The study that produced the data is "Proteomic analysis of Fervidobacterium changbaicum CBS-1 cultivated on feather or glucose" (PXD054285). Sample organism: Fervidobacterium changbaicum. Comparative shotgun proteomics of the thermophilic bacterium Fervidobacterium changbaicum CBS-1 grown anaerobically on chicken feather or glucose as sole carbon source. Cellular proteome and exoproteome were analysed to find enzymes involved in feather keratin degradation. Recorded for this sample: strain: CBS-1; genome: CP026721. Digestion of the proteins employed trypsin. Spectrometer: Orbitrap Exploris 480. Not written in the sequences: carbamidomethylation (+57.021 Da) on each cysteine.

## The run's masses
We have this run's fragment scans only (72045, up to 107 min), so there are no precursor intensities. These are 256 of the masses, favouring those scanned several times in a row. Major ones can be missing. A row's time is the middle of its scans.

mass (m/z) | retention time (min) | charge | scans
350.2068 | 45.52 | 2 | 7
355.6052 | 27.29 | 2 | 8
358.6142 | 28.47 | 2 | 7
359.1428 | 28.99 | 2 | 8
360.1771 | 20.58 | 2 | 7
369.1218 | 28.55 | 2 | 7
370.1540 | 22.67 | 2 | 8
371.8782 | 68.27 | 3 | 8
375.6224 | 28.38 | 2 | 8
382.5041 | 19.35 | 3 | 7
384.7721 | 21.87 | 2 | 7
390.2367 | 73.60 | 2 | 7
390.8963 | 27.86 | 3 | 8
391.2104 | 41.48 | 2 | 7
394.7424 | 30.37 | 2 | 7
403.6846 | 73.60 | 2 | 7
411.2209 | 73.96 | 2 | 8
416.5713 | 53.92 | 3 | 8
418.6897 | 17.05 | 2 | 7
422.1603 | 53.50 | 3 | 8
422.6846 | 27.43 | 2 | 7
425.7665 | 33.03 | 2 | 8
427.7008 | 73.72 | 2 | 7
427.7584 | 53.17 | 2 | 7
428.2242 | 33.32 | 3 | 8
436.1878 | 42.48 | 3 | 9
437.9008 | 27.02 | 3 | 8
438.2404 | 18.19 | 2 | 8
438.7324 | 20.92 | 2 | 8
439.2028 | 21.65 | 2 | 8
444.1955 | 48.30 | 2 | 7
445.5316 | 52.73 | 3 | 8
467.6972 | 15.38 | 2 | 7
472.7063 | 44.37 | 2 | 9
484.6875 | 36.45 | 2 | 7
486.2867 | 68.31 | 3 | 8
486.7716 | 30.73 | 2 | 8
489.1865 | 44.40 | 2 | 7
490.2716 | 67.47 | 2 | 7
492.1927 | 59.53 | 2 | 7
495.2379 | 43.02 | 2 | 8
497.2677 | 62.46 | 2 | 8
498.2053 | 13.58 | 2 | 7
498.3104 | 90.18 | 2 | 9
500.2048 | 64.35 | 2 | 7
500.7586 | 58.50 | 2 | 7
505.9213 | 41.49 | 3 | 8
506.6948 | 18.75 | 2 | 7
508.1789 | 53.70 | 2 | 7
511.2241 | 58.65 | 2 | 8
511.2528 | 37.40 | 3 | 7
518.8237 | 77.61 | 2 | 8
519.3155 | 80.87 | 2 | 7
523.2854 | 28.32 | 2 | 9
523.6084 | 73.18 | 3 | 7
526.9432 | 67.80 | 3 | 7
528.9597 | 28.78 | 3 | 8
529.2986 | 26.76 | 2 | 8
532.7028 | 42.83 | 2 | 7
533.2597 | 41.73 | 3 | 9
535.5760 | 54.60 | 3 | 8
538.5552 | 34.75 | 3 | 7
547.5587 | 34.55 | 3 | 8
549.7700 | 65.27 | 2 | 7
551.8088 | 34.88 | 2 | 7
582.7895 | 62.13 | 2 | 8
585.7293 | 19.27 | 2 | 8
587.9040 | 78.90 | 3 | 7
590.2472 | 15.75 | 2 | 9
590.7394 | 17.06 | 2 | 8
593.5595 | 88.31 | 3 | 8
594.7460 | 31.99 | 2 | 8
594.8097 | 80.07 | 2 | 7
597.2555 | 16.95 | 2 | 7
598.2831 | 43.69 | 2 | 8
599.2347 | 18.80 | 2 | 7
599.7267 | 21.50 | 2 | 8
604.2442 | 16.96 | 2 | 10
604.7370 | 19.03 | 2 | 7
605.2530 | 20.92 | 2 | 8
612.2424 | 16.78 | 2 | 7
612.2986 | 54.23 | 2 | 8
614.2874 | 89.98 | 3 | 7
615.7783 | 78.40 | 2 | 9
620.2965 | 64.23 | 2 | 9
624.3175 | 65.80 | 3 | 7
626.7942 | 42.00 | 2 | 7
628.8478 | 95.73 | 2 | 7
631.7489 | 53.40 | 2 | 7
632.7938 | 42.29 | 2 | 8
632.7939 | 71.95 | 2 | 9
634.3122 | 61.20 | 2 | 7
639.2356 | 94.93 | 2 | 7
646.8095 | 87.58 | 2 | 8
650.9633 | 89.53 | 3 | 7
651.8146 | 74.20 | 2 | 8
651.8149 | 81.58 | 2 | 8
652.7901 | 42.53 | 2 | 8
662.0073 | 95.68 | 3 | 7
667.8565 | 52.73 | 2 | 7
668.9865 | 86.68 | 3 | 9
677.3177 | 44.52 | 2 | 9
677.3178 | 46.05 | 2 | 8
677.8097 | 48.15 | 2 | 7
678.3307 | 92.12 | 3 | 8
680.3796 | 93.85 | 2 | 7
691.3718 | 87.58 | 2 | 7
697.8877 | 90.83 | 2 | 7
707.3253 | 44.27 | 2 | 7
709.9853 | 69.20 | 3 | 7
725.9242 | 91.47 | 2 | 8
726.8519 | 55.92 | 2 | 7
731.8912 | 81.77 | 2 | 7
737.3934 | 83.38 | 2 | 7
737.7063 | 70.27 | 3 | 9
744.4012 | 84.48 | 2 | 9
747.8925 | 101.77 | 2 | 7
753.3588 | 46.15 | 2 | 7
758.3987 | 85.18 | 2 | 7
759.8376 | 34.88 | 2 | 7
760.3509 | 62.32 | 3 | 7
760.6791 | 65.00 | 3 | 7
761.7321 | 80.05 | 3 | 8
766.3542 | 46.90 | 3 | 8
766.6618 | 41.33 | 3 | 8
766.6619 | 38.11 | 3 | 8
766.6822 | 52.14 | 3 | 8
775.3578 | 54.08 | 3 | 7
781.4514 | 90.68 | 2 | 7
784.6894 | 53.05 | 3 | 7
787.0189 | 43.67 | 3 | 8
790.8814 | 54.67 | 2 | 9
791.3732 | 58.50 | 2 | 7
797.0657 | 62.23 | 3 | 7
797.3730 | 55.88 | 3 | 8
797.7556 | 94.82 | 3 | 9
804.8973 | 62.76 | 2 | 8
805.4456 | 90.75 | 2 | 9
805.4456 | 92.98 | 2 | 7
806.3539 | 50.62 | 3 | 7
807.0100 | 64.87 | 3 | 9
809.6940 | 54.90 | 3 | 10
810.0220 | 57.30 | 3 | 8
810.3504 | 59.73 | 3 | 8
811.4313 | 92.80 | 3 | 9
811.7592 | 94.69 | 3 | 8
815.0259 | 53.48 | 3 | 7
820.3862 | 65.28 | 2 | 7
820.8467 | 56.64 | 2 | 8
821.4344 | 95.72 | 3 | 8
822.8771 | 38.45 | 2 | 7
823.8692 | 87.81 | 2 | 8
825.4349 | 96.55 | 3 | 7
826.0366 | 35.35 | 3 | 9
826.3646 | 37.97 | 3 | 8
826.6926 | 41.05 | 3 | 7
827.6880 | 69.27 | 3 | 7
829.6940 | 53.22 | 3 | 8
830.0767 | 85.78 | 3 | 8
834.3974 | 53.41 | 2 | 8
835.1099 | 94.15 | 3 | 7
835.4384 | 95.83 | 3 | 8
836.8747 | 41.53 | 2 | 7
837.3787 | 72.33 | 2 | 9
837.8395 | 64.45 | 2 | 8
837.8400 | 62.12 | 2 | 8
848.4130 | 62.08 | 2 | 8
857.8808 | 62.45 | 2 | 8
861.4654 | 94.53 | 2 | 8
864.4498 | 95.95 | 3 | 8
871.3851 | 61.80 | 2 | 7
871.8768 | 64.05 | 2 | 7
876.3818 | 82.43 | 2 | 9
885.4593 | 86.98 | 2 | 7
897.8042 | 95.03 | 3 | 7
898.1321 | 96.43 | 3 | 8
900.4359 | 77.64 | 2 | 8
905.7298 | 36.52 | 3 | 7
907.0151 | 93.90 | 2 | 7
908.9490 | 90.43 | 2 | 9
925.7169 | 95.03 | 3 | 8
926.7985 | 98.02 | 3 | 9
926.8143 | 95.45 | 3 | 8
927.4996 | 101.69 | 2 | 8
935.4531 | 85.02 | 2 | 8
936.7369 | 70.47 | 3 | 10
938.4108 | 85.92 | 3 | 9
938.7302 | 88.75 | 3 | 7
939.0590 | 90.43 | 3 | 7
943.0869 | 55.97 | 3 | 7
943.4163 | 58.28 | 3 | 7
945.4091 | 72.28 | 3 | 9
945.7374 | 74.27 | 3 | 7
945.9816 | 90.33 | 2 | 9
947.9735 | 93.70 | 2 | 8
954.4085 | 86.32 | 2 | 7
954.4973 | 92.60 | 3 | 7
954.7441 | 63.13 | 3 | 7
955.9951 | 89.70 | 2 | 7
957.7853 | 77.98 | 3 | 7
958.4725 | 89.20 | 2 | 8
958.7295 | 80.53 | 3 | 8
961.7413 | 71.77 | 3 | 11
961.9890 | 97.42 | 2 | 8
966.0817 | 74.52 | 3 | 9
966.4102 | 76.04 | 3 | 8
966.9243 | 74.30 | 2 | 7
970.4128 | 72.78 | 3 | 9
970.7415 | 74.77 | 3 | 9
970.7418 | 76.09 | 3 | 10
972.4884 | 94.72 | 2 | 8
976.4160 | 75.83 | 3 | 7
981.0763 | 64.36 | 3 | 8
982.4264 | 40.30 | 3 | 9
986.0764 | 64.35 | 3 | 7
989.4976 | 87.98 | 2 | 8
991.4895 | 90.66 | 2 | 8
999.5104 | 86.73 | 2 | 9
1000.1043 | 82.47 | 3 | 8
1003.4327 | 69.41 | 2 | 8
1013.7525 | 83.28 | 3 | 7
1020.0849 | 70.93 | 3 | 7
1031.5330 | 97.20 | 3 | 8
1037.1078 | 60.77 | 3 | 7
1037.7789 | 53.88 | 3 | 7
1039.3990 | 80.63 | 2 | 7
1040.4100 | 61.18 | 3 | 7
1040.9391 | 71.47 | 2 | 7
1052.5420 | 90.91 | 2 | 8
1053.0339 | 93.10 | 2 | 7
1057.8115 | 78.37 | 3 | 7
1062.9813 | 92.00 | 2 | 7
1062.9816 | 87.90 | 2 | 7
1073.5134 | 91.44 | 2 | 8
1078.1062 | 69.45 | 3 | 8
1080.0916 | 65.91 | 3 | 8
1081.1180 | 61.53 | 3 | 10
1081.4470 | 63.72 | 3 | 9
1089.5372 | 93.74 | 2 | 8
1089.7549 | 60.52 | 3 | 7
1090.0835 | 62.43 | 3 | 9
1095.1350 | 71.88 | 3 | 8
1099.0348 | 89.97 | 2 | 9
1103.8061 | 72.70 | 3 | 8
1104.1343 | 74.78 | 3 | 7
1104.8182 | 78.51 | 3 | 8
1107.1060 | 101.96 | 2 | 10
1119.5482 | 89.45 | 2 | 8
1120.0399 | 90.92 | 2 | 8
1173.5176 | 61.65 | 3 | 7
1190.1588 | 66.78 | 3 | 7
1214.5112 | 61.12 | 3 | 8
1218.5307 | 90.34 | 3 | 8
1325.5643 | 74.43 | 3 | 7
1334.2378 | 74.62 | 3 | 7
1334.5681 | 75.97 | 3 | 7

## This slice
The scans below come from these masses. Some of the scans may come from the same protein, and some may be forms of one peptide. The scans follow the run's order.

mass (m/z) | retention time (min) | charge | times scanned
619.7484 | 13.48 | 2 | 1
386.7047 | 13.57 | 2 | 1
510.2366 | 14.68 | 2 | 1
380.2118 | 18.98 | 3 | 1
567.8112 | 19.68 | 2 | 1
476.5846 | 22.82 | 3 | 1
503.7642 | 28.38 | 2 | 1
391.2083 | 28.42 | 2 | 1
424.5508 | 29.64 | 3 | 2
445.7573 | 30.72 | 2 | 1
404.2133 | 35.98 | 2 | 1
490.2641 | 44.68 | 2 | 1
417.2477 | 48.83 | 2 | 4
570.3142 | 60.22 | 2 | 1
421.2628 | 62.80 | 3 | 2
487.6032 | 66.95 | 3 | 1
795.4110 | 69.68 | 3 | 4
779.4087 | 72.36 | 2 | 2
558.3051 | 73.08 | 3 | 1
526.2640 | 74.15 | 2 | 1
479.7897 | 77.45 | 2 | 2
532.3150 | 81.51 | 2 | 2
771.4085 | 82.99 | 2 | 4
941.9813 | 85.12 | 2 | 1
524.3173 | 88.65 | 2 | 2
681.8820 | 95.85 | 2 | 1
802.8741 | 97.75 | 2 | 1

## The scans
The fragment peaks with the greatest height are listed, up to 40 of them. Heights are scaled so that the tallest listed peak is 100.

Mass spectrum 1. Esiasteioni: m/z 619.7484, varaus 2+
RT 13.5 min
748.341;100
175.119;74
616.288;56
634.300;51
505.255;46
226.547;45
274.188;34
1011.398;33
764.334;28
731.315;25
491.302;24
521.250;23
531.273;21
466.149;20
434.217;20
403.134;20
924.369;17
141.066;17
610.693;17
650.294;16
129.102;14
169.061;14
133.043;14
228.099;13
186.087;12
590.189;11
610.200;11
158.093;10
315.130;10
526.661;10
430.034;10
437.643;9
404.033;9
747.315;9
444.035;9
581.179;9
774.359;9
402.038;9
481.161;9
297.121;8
Matched peaks: none
Proposed sequence: no confident match

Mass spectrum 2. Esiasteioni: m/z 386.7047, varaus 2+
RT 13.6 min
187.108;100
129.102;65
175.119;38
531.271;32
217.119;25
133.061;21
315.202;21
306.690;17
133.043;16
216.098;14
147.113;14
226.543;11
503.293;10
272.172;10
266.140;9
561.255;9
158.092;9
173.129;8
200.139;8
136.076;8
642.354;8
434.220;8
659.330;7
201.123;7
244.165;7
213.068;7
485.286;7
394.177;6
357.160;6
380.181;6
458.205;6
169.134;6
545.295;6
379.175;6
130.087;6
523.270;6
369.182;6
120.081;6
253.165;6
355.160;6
Matched peaks: none
Proposed sequence: no confident match

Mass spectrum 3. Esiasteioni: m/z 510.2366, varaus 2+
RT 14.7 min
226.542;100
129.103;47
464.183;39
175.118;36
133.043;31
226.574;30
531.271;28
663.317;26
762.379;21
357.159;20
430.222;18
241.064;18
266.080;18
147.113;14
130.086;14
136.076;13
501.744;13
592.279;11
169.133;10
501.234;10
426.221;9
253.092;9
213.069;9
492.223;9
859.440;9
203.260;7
Matched peaks: 266.080 = y2 +CS, 464.183 = y4 +PT, 592.279 = y5 +K, 663.317 = y6 +A, 762.379 = y7 +V, 859.440 = y8 +P, 430.222 = y8++, 357.159 = b3 +CPV, 133.043 = a1, 501.234 = parent-H2O++
Proposed sequence: CPVAKPTCS, near certain
Protein: Peptide ABC transporter ATP-binding protein (CBS1_10015, A0ABX5QU85)

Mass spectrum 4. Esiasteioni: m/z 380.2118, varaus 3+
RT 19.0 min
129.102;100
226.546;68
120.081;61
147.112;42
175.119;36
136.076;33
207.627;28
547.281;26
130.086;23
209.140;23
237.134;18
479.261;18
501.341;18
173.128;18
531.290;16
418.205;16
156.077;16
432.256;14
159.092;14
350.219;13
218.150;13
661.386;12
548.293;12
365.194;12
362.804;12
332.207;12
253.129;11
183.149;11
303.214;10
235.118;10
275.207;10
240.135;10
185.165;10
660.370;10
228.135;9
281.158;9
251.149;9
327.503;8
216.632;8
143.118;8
Matched peaks: 175.119 = y1 +R, 303.214 = y2 +K, 432.256 = y3 +E, 216.632 = y3++, 547.281 = y4 +D, 660.370 = y5 +I, 237.134 = b2 +HV, 350.219 = b3 +L, 479.261 = b4 +E, 240.135 = b4++, 207.627 = y3-H2O++, 332.207 = b3-H2O, 209.140 = a2
Proposed sequence: HVLEIDEKR, near certain
Protein: TetR/AcrR family transcriptional regulator (CBS1_09890, A0ABX5QUU1)

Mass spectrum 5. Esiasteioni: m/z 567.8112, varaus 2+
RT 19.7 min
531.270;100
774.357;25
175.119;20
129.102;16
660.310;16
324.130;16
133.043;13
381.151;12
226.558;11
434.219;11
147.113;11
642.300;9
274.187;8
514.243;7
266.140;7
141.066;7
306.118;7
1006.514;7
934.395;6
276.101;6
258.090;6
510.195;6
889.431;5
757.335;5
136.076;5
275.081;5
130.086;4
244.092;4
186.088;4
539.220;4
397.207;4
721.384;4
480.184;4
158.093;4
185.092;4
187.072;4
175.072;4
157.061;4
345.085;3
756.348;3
Matched peaks: 147.113 = y1 +K, 721.384 = y7, 1006.514 = y10 +GEV, 889.431 = b9, 129.102 = y1-H2O, 130.086 = y1-NH3, 397.207 = b4-NH3, 136.076 = imm Y
Proposed sequence: KGEVGSPYAVK, very likely
Protein: Maltodextrin glycosyltransferase (CBS1_04655, A0ABX5QSK9)

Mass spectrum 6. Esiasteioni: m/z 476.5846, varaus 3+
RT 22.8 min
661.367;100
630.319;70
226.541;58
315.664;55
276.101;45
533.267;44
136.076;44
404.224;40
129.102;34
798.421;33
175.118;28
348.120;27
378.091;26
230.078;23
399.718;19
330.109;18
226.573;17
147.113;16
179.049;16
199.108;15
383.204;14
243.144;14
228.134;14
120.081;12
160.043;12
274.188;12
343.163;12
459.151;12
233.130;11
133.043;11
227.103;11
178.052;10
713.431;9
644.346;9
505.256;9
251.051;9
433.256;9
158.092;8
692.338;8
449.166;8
Matched peaks: 175.118 = y1 +R, 404.224 = y4 +ASA, 533.267 = y5 +E, 630.319 = y6 +P, 315.664 = y6++, 433.256 = b3 +RLY, 661.367 = b5 +LD, 798.421 = b6 +H, 399.718 = b6++, 158.092 = y1-NH3, 644.346 = b5-NH3, 199.108 = internal PE-CO, 227.103 = internal PE, 136.076 = imm Y
Proposed sequence: RLYLDHPEASAR, near certain
Protein: Maltodextrin glycosyltransferase (CBS1_04655, A0ABX5QSK9)

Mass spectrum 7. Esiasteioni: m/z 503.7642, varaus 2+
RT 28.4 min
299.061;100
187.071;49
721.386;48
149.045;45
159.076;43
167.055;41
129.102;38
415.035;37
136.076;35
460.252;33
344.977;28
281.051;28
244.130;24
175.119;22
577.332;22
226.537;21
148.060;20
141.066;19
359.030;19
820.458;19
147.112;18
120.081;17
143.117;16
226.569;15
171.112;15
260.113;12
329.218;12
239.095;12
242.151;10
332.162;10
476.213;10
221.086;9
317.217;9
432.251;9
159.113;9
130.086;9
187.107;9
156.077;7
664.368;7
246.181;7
Matched peaks: 147.112 = y1 +K, 246.181 = y2 +V, 317.217 = y3 +A, 577.332 = y5 +PY, 664.368 = y6 +S, 721.386 = y7 +G, 820.458 = y8 +V, 187.071 = b2 +GE, 129.102 = y1-H2O, 130.086 = y1-NH3, 159.076 = a2, 244.130 = internal VGS, 332.162 = internal PYA, 136.076 = imm Y
Proposed sequence: GEVGSPYAVK, near certain
Protein: Maltodextrin glycosyltransferase (CBS1_04655, A0ABX5QSK9)

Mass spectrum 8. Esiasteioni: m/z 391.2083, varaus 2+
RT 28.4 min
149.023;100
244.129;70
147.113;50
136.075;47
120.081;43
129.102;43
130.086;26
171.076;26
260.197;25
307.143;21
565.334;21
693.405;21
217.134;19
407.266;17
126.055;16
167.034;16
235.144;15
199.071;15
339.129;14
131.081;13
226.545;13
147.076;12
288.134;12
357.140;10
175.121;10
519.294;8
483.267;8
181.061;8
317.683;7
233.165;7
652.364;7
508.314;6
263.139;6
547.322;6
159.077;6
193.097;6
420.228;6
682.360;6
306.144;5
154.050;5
Matched peaks: 147.113 = y1 +K, 260.197 = y2 +L, 407.266 = y3 +F, 508.314 = y4 +T, 565.334 = y5 +G, 652.364 = y6 +S, 129.102 = y1-H2O, 130.086 = y1-NH3, 547.322 = y5-H2O, 317.683 = y6-H2O++, 199.071 = b2-H2O, 357.140 = b4-H2O, 288.134 = internal GTF-H2O, 306.144 = internal GTF, 120.081 = imm F
Proposed sequence: ESGTFLK, near certain
Protein: Maltodextrin glycosyltransferase (CBS1_04655, A0ABX5QSK9)

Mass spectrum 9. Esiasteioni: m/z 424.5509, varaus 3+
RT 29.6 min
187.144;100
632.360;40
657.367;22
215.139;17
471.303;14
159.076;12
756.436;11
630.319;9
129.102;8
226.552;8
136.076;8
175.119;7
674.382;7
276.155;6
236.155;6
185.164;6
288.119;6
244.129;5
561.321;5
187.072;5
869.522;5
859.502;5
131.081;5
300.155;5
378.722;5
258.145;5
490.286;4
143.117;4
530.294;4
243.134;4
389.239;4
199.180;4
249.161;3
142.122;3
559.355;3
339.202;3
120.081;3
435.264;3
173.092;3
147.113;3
Matched peaks: 175.119 = y1 +R, 630.319 = y6, 249.161 = a2, 136.076 = imm Y
Proposed sequence: LYLDHPEASAR, toss-up; M(+15.99)VEKYGGTLEK via the M+1 peak, long shot
Different peptides fit this precursor.
Protein: Maltodextrin glycosyltransferase (CBS1_04655, A0ABX5QSK9), if the peptide is right
Probably mixed in: TGEILVGEPAKR/3 at m/z 423.91, with 159.076 = b2, 288.119 = b3, 471.303 = y4, 657.367 = y6, 756.436 = y7, 869.522 = y8

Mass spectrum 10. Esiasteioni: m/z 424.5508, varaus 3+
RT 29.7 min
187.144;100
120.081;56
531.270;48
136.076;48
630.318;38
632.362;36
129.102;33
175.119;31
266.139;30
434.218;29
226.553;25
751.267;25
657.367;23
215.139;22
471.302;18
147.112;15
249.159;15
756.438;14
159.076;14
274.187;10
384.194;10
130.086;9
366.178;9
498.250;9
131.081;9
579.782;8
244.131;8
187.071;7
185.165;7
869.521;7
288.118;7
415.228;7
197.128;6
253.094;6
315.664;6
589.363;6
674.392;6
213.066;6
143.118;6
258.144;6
Against scan 6, the neutral mass is about 156.10 Da lighter. Shared peaks include that scan's y1, y6 and y6++.
Matched peaks: 175.119 = y1 +R, 630.318 = y6, 315.664 = y6++, 384.194 = y7++ +H, 498.250 = y9++ +LD, 579.782 = y10++ +Y, 249.159 = a2, 366.178 = internal LDH, 136.076 = imm Y
Proposed sequence: LYLDHPEASAR, near certain
Protein: Maltodextrin glycosyltransferase (CBS1_04655, A0ABX5QSK9)
Probably mixed in: TGEILVGEPAKR/3 at m/z 423.91, with 159.076 = b2, 288.118 = b3, 471.302 = y4, 657.367 = y6, 756.438 = y7, 869.521 = y8

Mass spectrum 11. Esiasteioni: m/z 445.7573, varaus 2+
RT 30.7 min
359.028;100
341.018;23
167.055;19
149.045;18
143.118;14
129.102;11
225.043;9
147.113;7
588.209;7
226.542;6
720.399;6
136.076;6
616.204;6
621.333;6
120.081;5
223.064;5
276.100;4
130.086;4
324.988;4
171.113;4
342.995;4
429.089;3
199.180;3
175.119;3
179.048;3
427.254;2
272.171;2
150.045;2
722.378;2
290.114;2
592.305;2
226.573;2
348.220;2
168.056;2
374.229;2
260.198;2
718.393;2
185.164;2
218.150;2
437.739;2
Matched peaks: none
Proposed sequence: none found

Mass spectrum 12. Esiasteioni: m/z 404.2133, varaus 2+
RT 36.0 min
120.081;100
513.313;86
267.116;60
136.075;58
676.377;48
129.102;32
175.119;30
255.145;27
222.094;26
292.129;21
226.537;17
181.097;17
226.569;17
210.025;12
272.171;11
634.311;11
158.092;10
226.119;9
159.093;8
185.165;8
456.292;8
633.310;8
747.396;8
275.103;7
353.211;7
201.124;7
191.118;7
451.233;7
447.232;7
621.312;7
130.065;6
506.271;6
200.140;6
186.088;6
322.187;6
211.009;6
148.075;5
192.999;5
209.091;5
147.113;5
Matched peaks: 175.119 = y1 +R, 272.171 = y2 +P, 456.292 = y4 +AL, 513.313 = y5 +G, 676.377 = y6 +Y, 633.310 = b6, 158.092 = y1-NH3, 255.145 = y2-NH3, 267.116 = a2, 292.129 = internal YGA, 136.075 = imm Y
Proposed sequence: MYGALPR, near certain
Protein: Maltodextrin glycosyltransferase (CBS1_04655, A0ABX5QSK9)

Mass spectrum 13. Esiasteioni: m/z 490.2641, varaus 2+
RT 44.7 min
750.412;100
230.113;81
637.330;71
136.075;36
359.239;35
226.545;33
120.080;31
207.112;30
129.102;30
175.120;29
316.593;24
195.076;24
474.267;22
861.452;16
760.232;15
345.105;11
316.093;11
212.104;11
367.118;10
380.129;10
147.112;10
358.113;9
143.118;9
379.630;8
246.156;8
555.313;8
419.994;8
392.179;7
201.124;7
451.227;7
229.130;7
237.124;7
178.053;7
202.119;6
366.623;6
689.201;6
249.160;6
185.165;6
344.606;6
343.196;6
Matched peaks: 175.120 = y1 +R, 246.156 = y2 +A, 359.239 = y3 +I, 474.267 = y4 +D, 637.330 = y5 +Y, 750.412 = y6 +I, 230.113 = b2 +TQ, 343.196 = b3 +I, 229.130 = y2-NH3, 861.452 = y7-NH3, 212.104 = b2-H2O, 202.119 = a2, 392.179 = internal IYD, 136.075 = imm Y
Proposed sequence: TQIYDIAR, near certain
Protein: TetR/AcrR family transcriptional regulator (CBS1_09890, A0ABX5QUU1)

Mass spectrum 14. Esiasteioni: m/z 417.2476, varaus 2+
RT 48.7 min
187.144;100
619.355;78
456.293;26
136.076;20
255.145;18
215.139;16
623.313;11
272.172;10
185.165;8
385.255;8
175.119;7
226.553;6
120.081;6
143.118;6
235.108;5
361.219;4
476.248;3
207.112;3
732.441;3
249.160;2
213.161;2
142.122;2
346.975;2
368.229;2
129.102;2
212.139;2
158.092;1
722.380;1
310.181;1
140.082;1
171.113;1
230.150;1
Matched peaks: 175.119 = y1 +R, 272.172 = y2 +P, 385.255 = y3 +L, 456.293 = y4 +A, 619.355 = y5 +Y, 310.181 = y5++, 732.441 = y6 +L, 215.139 = b2 +TL, 158.092 = y1-NH3, 255.145 = y2-NH3, 368.229 = y3-NH3, 187.144 = a2, 207.112 = internal YA-CO, 235.108 = internal YA, 136.076 = imm Y
Proposed sequence: TLYALPR, near certain
Protein: Maltodextrin glycosyltransferase (CBS1_04655, A0ABX5QSK9)

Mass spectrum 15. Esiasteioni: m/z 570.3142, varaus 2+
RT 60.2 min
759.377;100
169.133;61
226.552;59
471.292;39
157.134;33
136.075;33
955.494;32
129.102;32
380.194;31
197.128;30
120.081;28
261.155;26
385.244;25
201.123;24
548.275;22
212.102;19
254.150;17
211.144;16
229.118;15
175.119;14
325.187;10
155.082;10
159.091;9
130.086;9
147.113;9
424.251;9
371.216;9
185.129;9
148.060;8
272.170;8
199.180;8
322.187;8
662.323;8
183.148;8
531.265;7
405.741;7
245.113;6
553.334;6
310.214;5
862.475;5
Matched peaks: 175.119 = y1 +R, 322.187 = y2 +F, 548.275 = y4 +PE, 662.323 = y5 +N, 759.377 = y6 +P, 380.194 = y6++, 955.494 = y8 +PV, 185.129 = b2 +AI, 531.265 = y4-NH3, 157.134 = a2, 310.214 = internal IPV, 120.081 = imm F
Proposed sequence: AIPVPNPEFR, near certain
Protein: Peptide ABC transporter ATP-binding protein (CBS1_10015, A0ABX5QU85)

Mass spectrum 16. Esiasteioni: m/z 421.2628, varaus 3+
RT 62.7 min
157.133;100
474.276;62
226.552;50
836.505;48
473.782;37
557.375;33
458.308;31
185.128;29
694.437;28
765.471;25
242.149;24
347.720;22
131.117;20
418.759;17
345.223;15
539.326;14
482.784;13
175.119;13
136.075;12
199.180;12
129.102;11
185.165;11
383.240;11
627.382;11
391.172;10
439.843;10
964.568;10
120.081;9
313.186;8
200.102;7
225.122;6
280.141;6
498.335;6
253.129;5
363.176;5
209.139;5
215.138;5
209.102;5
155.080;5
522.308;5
Matched peaks: 175.119 = y1 +R, 345.223 = y3 +GI, 458.308 = y4 +L, 557.375 = y5 +V, 694.437 = y6 +H, 347.720 = y6++, 765.471 = y7 +A, 383.240 = y7++, 836.505 = y8 +A, 418.759 = y8++, 964.568 = y9 +Q, 482.784 = y9++, 539.326 = y10++ +I, 185.128 = b2 +AL, 474.276 = y9-NH3++, 157.133 = a2, 200.102 = internal QA, 209.102 = internal AH, 242.149 = internal IQ, 280.141 = internal AAH, 313.186 = internal IQA
Proposed sequence: ALIQAAHVLGIR, near certain
Protein: Maltodextrin glycosyltransferase (CBS1_04655, A0ABX5QSK9)

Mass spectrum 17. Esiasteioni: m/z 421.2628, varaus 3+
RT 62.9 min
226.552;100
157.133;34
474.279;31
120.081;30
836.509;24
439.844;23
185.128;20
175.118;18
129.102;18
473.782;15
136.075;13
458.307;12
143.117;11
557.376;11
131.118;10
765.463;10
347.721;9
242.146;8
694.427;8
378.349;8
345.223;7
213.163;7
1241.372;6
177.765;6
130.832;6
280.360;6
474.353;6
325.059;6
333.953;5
Same precursor as scan 16 and at about the same time. Shared peaks include scan 16's y1, y3, y4, y5, y6, y6++, y7 and y8.
Matched peaks: 175.118 = y1 +R, 345.223 = y3 +GI, 458.307 = y4 +L, 557.376 = y5 +V, 694.427 = y6 +H, 347.721 = y6++, 765.463 = y7 +A, 836.509 = y8 +A, 185.128 = b2 +AL, 157.133 = a2
Proposed sequence: ALIQAAHVLGIR, near certain
Protein: Maltodextrin glycosyltransferase (CBS1_04655, A0ABX5QSK9)

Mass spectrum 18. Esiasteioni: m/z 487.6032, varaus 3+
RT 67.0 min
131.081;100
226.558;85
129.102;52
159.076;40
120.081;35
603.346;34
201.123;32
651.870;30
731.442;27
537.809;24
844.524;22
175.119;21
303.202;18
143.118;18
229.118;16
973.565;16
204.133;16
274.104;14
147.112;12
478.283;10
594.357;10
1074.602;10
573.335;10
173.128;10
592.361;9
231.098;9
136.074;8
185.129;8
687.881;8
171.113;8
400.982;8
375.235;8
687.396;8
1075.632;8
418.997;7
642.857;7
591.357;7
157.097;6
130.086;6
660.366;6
Matched peaks: 175.119 = y1 +R, 375.235 = y3 +IS, 603.346 = y5 +EV, 731.442 = y6 +K, 844.524 = y7 +L, 973.565 = y8 +E, 1074.602 = y9 +T, 537.809 = y9++, 594.357 = y10++ +L, 651.870 = y11++ +D, 687.396 = y12++ +A, 159.076 = b2 +SA, 274.104 = b3 +D, 478.283 = y8-H2O++, 642.857 = y11-H2O++, 131.081 = a2, 173.128 = internal IS-CO, 201.123 = internal IS, 229.118 = internal DL, 231.098 = internal TE
Proposed sequence: SADLTELKEVISR, near certain

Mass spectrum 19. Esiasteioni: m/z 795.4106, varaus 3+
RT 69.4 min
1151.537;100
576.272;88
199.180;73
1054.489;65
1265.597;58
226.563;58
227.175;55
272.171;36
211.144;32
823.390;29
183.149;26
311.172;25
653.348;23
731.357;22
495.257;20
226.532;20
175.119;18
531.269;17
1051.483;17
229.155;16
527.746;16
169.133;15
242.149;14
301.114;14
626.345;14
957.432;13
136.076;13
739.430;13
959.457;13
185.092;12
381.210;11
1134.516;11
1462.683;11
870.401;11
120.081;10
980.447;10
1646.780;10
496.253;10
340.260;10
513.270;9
Matched peaks: 175.119 = y1 +R, 272.171 = y2 +P, 653.348 = y5 +PFH, 870.401 = y7 +GC, 957.432 = y8 +S, 1054.489 = y9 +P, 527.746 = y9++, 1151.537 = y10 +P, 576.272 = y10++, 1265.597 = y11 +N, 731.357 = y13++ +PV, 823.390 = y15++ +PS, 227.175 = b2 +II, 340.260 = b3 +L, 739.430 = b7, 1134.516 = y10-NH3, 199.180 = a2, 185.092 = internal PS, 242.149 = internal LQ, 301.114 = internal QGD, 311.172 = internal PVN, 381.210 = internal VPSP, 495.257 = internal PSPVN, 120.081 = imm F
Proposed sequence: IILQGDVPSPVNPPSGCPFHPR, near certain
Protein: Peptide ABC transporter ATP-binding protein (CBS1_10015, A0ABX5QU85)

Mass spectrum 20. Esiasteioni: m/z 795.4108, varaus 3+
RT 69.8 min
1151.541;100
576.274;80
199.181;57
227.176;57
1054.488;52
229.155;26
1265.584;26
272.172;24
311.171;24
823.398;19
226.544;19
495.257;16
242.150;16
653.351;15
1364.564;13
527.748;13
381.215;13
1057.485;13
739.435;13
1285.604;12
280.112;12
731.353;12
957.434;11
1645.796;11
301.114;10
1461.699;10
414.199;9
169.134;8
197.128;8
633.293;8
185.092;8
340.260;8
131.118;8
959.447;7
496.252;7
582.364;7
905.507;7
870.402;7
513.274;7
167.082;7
The same precursor as scan 19 and at about the same time. Shared peaks include scan 19's y8, y9, y9++, y10, y10++, y11, y13++ and y15++.
Matched peaks: 272.172 = y2 +PR, 653.351 = y5 +PFH, 870.402 = y7 +GC, 957.434 = y8 +S, 1054.488 = y9 +P, 527.748 = y9++, 1151.541 = y10 +P, 576.274 = y10++, 1265.584 = y11 +N, 633.293 = y11++, 1461.699 = y13 +PV, 731.353 = y13++, 1645.796 = y15 +PS, 823.398 = y15++, 227.176 = b2 +II, 340.260 = b3 +L, 739.435 = b7, 905.507 = b9-H2O, 199.181 = a2, 167.082 = internal PS-H2O, 169.134 = internal VP-CO, 185.092 = internal PS, 197.128 = internal VP, 242.150 = internal LQ, 301.114 = internal QGD, 311.171 = internal PVN, 381.215 = internal VPSP, 414.199 = internal LQGD, 495.257 = internal PSPVN
Proposed sequence: IILQGDVPSPVNPPSGCPFHPR, near certain
Protein: Peptide ABC transporter ATP-binding protein (CBS1_10015, A0ABX5QU85)

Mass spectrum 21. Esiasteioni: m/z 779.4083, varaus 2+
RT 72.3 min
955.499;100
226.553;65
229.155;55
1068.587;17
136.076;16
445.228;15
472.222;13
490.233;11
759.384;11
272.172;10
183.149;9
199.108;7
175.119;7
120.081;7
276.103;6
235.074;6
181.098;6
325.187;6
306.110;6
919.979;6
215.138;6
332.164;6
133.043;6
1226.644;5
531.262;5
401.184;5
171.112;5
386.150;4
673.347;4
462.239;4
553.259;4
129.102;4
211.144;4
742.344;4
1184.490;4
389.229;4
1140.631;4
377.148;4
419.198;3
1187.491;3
Against scan 15, this peptide measures about 418.19 Da heavier. The peaks in common include scan 15's y1, y6 and y8.
Matched peaks: 175.119 = y1 +R, 759.384 = y6, 955.499 = y8 +PV, 1068.587 = y9 +I, 1226.644 = y11 +SA, 332.164 = b3 +ALM(+15.99), 419.198 = b4 +S, 490.233 = b5 +A, 531.262 = y4-NH3, 742.344 = y6-NH3, 401.184 = b4-H2O, 472.222 = b5-H2O, 462.239 = a5, 183.149 = internal IP-CO, 211.144 = internal IP, 235.074 = internal M(+15.99)S, 306.110 = internal M(+15.99)SA, 120.081 = imm F
Proposed sequence: ALM(+15.99)SAIPVPNPEFR, very likely
Protein: Peptide ABC transporter ATP-binding protein (CBS1_10015, A0ABX5QU85)

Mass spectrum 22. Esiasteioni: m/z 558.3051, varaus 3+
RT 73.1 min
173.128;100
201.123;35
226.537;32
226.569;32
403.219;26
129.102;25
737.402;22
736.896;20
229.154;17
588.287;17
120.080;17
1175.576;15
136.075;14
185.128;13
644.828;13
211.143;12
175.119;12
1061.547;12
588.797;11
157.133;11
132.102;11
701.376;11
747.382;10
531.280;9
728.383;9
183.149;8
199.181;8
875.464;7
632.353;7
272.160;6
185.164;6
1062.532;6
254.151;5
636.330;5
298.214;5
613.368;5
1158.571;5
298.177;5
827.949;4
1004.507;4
Matched peaks: 175.119 = y1 +R, 632.353 = y5, 747.382 = y6 +D, 875.464 = y7 +K, 1004.507 = y8 +E, 1061.547 = y9 +G, 531.280 = y9++, 1175.576 = y10 +N, 588.287 = y10++, 644.828 = y11++ +L, 701.376 = y12++ +L, 736.896 = y13++ +A, 201.123 = b2 +SL, 272.160 = b3 +A, 1158.571 = y10-NH3, 636.330 = y11-NH3++, 728.383 = y13-NH3++, 254.151 = b3-H2O, 173.128 = a2, 157.133 = internal LA-CO, 185.128 = internal LA, 298.214 = internal LAL, 737.402 = y13++ M+1
Proposed sequence: SLALLNGEKDASWLR, near certain
Protein: Maltodextrin glycosyltransferase (CBS1_04655, A0ABX5QSK9)

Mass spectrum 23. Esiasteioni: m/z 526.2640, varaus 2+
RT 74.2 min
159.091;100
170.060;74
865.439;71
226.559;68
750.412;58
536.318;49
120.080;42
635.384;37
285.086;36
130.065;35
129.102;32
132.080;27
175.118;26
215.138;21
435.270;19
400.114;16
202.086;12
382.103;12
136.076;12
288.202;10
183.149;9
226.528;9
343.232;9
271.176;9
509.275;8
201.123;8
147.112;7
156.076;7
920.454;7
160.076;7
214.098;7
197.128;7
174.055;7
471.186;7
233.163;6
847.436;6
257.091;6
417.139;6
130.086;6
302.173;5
Matched peaks: 175.118 = y1 +R, 288.202 = y2 +L, 435.270 = y3 +F, 536.318 = y4 +T, 635.384 = y5 +V, 750.412 = y6 +D, 865.439 = y7 +D, 417.139 = b3 +WDD, 271.176 = y2-NH3, 847.436 = y7-H2O, 201.123 = internal VT, 120.080 = imm F, 159.091 = imm W
Proposed sequence: WDDVTFLR, near certain
Protein: Maltodextrin glycosyltransferase (CBS1_04655, A0ABX5QSK9)

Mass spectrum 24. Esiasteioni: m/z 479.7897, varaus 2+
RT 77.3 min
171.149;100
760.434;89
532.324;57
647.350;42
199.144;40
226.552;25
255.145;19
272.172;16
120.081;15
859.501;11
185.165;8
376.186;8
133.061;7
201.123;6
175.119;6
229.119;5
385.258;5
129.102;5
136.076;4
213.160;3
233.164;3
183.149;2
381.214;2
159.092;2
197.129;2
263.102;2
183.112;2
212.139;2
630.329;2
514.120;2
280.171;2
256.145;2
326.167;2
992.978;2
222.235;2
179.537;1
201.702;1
Matched peaks: 175.119 = y1 +R, 272.172 = y2 +P, 385.258 = y3 +I, 532.324 = y4 +F, 647.350 = y5 +D, 760.434 = y6 +L, 859.501 = y7 +V, 199.144 = b2 +VV, 255.145 = y2-NH3, 630.329 = y5-NH3, 171.149 = a2, 185.165 = internal VL-CO, 201.123 = internal LD-CO, 213.160 = internal VL, 229.119 = internal LD, 263.102 = internal DF, 376.186 = internal LDF, 120.081 = imm F
Proposed sequence: VVLDFIPR, near certain
Protein: Maltodextrin glycosyltransferase (CBS1_04655, A0ABX5QSK9)

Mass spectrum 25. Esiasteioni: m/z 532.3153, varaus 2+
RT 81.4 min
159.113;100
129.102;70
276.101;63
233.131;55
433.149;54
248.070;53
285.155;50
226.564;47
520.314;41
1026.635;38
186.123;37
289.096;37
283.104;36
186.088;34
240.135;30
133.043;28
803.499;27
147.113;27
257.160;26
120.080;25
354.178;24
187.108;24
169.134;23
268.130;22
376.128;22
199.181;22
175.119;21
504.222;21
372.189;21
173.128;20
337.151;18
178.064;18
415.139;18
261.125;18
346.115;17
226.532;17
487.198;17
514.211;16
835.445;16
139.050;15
Matched peaks: 147.113 = y1 +K, 520.314 = y4 +PYL, 803.499 = y7 +GLL, 261.125 = b2 +M(+15.99)I, 129.102 = y1-H2O, 233.131 = a2
Proposed sequence: M(+15.99)IGLLPYLK, very likely
Protein: Maltodextrin glycosyltransferase (CBS1_04655, A0ABX5QSK9)

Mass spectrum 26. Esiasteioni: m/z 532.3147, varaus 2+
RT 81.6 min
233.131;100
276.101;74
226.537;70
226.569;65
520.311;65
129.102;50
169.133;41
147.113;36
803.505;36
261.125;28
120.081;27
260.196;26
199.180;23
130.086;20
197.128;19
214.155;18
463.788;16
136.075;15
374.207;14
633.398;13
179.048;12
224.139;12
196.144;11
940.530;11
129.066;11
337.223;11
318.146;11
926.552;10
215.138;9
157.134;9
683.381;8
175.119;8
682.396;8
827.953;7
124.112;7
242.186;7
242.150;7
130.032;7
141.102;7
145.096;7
Same precursor as scan 25 and at about the same time. Recurring here: scan 25's b2, y1, y4 and y7.
Matched peaks: 147.113 = y1 +K, 260.196 = y2 +L, 520.311 = y4 +PY, 633.398 = y5 +L, 803.505 = y7 +GL, 261.125 = b2 +M(+15.99)I, 318.146 = b3 +G, 129.102 = y1-H2O, 130.086 = y1-NH3, 242.186 = y2-H2O, 197.128 = b2-CH4SO, 233.131 = a2, 374.207 = internal LPY, 136.075 = imm Y
Proposed sequence: M(+15.99)IGLLPYLK, near certain
Protein: Maltodextrin glycosyltransferase (CBS1_04655, A0ABX5QSK9)

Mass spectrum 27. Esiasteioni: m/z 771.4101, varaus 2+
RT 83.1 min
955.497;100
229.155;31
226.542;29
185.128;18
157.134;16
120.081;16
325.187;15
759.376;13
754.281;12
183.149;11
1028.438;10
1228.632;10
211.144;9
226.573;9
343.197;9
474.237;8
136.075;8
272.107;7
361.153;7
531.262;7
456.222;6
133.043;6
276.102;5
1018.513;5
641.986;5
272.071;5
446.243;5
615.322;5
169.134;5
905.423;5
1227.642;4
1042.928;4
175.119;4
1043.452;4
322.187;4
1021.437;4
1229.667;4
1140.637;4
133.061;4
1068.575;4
Compared with scan 21, the neutral mass is about 16.00 Da lighter. Shared peaks include scan 21's y1, y6, y8 and y9. Moved by the same mass: scan 21's b5 to 474.237.
Matched peaks: 175.119 = y1 +R, 322.187 = y2 +F, 759.376 = y6, 955.497 = y8 +PV, 1068.575 = y9 +I, 185.128 = b2 +AL, 474.237 = b5 +MSA, 456.222 = b5-H2O, 157.134 = a2, 446.243 = a5, 183.149 = internal IP-CO, 211.144 = internal IP, 120.081 = imm F
Proposed sequence: ALMSAIPVPNPEFR, very likely
Protein: Peptide ABC transporter ATP-binding protein (CBS1_10015, A0ABX5QU85)

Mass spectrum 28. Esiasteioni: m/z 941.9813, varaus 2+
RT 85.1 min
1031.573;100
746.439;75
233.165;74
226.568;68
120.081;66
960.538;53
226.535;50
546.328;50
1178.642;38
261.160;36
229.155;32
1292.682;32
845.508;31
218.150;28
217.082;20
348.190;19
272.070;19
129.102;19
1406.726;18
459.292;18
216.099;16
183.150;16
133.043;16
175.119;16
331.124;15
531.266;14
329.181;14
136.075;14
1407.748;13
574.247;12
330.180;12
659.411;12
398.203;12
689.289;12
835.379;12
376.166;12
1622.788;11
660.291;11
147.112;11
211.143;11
Matched peaks: 147.112 = y1 +K, 218.150 = y2 +A, 459.292 = y4 +QI, 546.328 = y5 +S, 659.411 = y6 +I, 746.439 = y7 +S, 845.508 = y8 +V, 960.538 = y9 +D, 1031.573 = y10 +A, 1178.642 = y11 +F, 1292.682 = y12 +N, 1406.726 = y13 +N, 1622.788 = y15 +SE, 261.160 = b2 +LF, 348.190 = b3 +S, 129.102 = y1-H2O, 330.180 = b3-H2O, 574.247 = b5-NH3, 233.165 = a2, 216.099 = internal SQ, 217.082 = internal SE, 329.181 = internal ISQ, 331.124 = internal SEN, 120.081 = imm F
Proposed sequence: LFSENNFADVSISQIAK, near certain
Protein: TetR/AcrR family transcriptional regulator (CBS1_09890, A0ABX5QUU1)

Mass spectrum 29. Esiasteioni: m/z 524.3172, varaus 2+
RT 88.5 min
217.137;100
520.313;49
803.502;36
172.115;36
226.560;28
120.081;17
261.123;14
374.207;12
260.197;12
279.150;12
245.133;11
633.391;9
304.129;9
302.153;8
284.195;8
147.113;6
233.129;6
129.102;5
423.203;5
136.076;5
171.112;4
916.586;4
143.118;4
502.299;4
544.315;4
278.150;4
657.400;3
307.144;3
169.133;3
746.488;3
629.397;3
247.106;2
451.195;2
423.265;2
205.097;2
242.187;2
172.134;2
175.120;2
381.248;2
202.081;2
Compared with scan 26, the neutral mass is about 16.00 Da lighter. Shared peaks include scan 26's y1, y2, y4, y5 and y7. Moved by the same mass: scan 26's b2 to 245.133, b3 to 302.153.
Matched peaks: 147.113 = y1 +K, 260.197 = y2 +L, 423.265 = y3 +Y, 520.313 = y4 +P, 633.391 = y5 +L, 746.488 = y6 +L, 803.502 = y7 +G, 916.586 = y8 +I, 245.133 = b2 +MI, 302.153 = b3 +G, 129.102 = y1-H2O, 242.187 = y2-H2O, 502.299 = y4-H2O, 217.137 = a2, 143.118 = internal IG-CO, 171.112 = internal IG, 233.129 = internal PY-CO, 261.123 = internal PY, 284.195 = internal IGL, 374.207 = internal LPY, 381.248 = internal GLLP, 136.076 = imm Y
Proposed sequence: MIGLLPYLK, near certain
Protein: Maltodextrin glycosyltransferase (CBS1_04655, A0ABX5QSK9)

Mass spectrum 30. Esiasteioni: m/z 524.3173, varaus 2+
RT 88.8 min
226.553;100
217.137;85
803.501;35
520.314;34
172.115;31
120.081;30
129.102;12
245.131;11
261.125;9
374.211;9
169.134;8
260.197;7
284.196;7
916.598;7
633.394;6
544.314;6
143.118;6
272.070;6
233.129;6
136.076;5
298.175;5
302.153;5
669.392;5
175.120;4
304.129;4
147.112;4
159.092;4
The same precursor as scan 29 and at about the same time. The peaks in common include scan 29's b2, b3, y1, y2, y4, y5 and y7.
Matched peaks: 147.112 = y1 +K, 260.197 = y2 +L, 520.314 = y4 +PY, 633.394 = y5 +L, 803.501 = y7 +GL, 245.131 = b2 +MI, 302.153 = b3 +G, 129.102 = y1-H2O, 217.137 = a2, 233.129 = internal PY-CO, 261.125 = internal PY, 284.196 = internal IGL, 136.076 = imm Y
Proposed sequence: MIGLLPYLK, near certain
Protein: Maltodextrin glycosyltransferase (CBS1_04655, A0ABX5QSK9)

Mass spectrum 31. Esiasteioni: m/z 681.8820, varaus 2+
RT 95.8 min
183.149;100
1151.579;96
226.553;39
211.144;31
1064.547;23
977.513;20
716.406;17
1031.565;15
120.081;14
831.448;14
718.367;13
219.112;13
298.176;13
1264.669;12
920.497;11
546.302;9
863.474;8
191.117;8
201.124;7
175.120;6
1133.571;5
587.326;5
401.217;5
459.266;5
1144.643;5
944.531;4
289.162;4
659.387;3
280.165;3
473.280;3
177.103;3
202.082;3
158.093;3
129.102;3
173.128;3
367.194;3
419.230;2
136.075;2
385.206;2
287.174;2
Matched peaks: 175.120 = y1 +R, 473.280 = y4 +GLQ, 587.326 = y5 +N, 718.367 = y6 +M, 831.448 = y7 +I, 944.531 = y8 +L, 1031.565 = y9 +S, 1144.643 = y10 +I, 219.112 = b2 +AF, 419.230 = b4 +IS, 158.093 = y1-NH3, 401.217 = b4-H2O, 191.117 = a2, 120.081 = imm F
Proposed sequence: AFISLIMNGLQR, near certain
Protein: TetR/AcrR family transcriptional regulator (CBS1_09890, A0ABX5QUU1)

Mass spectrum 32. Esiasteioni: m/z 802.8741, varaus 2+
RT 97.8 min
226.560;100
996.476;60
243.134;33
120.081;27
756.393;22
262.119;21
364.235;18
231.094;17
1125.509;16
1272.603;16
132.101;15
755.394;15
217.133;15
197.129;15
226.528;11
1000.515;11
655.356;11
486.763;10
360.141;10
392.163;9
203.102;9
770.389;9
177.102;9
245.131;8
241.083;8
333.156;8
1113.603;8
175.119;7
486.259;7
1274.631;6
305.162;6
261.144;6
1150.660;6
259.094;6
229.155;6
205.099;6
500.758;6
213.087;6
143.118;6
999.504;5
Matched peaks: 175.119 = y1 +R, 655.356 = y5, 770.389 = y6 +D, 996.476 = y8 +PE, 1125.509 = y9 +E, 1272.603 = y10 +F, 205.099 = b2 +GF, 262.119 = b3 +G, 333.156 = b4 +A, 177.102 = a2, 305.162 = a4, 120.081 = imm F
Proposed sequence: GFGAFEPEDIFGYR, near certain
Protein: Maltodextrin glycosyltransferase (CBS1_04655, A0ABX5QSK9)

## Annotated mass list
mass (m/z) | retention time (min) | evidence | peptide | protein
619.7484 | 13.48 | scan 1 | no label | -
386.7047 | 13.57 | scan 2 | no label | -
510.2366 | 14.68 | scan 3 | CPVAKPTCS | Peptide ABC transporter ATP-binding protein (A0ABX5QU85)
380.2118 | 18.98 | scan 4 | HVLEIDEKR | TetR/AcrR family transcriptional regulator (A0ABX5QUU1)
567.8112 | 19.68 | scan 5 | KGEVGSPYAVK | Maltodextrin glycosyltransferase (A0ABX5QSK9)
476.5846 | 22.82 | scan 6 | RLYLDHPEASAR | Maltodextrin glycosyltransferase (A0ABX5QSK9)
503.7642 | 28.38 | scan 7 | GEVGSPYAVK | Maltodextrin glycosyltransferase (A0ABX5QSK9)
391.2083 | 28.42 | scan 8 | ESGTFLK | Maltodextrin glycosyltransferase (A0ABX5QSK9)
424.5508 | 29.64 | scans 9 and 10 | LYLDHPEASAR | Maltodextrin glycosyltransferase (A0ABX5QSK9)
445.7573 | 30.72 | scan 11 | no label | -
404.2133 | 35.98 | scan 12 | MYGALPR | Maltodextrin glycosyltransferase (A0ABX5QSK9)
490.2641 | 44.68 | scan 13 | TQIYDIAR | TetR/AcrR family transcriptional regulator (A0ABX5QUU1)
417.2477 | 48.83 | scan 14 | TLYALPR | Maltodextrin glycosyltransferase (A0ABX5QSK9)
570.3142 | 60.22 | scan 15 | AIPVPNPEFR | Peptide ABC transporter ATP-binding protein (A0ABX5QU85)
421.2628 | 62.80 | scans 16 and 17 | ALIQAAHVLGIR | Maltodextrin glycosyltransferase (A0ABX5QSK9)
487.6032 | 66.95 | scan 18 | SADLTELKEVISR | -
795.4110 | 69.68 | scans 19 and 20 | IILQGDVPSPVNPPSGCPFHPR | Peptide ABC transporter ATP-binding protein (A0ABX5QU85)
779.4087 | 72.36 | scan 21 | ALM(+15.99)SAIPVPNPEFR | Peptide ABC transporter ATP-binding protein (A0ABX5QU85)
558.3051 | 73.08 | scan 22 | SLALLNGEKDASWLR | Maltodextrin glycosyltransferase (A0ABX5QSK9)
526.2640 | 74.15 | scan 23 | WDDVTFLR | Maltodextrin glycosyltransferase (A0ABX5QSK9)
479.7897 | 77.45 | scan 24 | VVLDFIPR | Maltodextrin glycosyltransferase (A0ABX5QSK9)
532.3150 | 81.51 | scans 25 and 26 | M(+15.99)IGLLPYLK | Maltodextrin glycosyltransferase (A0ABX5QSK9)
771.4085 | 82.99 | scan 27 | ALMSAIPVPNPEFR | Peptide ABC transporter ATP-binding protein (A0ABX5QU85)
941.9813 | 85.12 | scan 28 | LFSENNFADVSISQIAK | TetR/AcrR family transcriptional regulator (A0ABX5QUU1)
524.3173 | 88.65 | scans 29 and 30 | MIGLLPYLK | Maltodextrin glycosyltransferase (A0ABX5QSK9)
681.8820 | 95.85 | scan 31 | AFISLIMNGLQR | TetR/AcrR family transcriptional regulator (A0ABX5QUU1)
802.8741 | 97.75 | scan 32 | GFGAFEPEDIFGYR | Maltodextrin glycosyltransferase (A0ABX5QSK9)

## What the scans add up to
- Scans 3, 15, 19, 20, 21 and 27: 4 peptides of Peptide ABC transporter ATP-binding protein (CBS1_10015, A0ABX5QU85). These scans cover residues 324-337 and 341-371 of its 394 residues.
- Scans 4, 13, 28 and 31: 4 peptides of TetR/AcrR family transcriptional regulator (CBS1_09890, A0ABX5QUU1). These scans cover residues 55-71, 189-200, 220-228 and 247-254 of its 425 residues.
- Scans 5, 6, 7, 8, 10, 12, 14, 16, 17, 22, 23, 24, 25, 26, 29, 30 and 32: 13 peptides of Maltodextrin glycosyltransferase (CBS1_04655, A0ABX5QSK9). These scans cover residues 19-25, 70-84, 88-94, 103-132, 153-163, 188-207 and 317-335 of its 668 residues. Scan 9 may belong here too.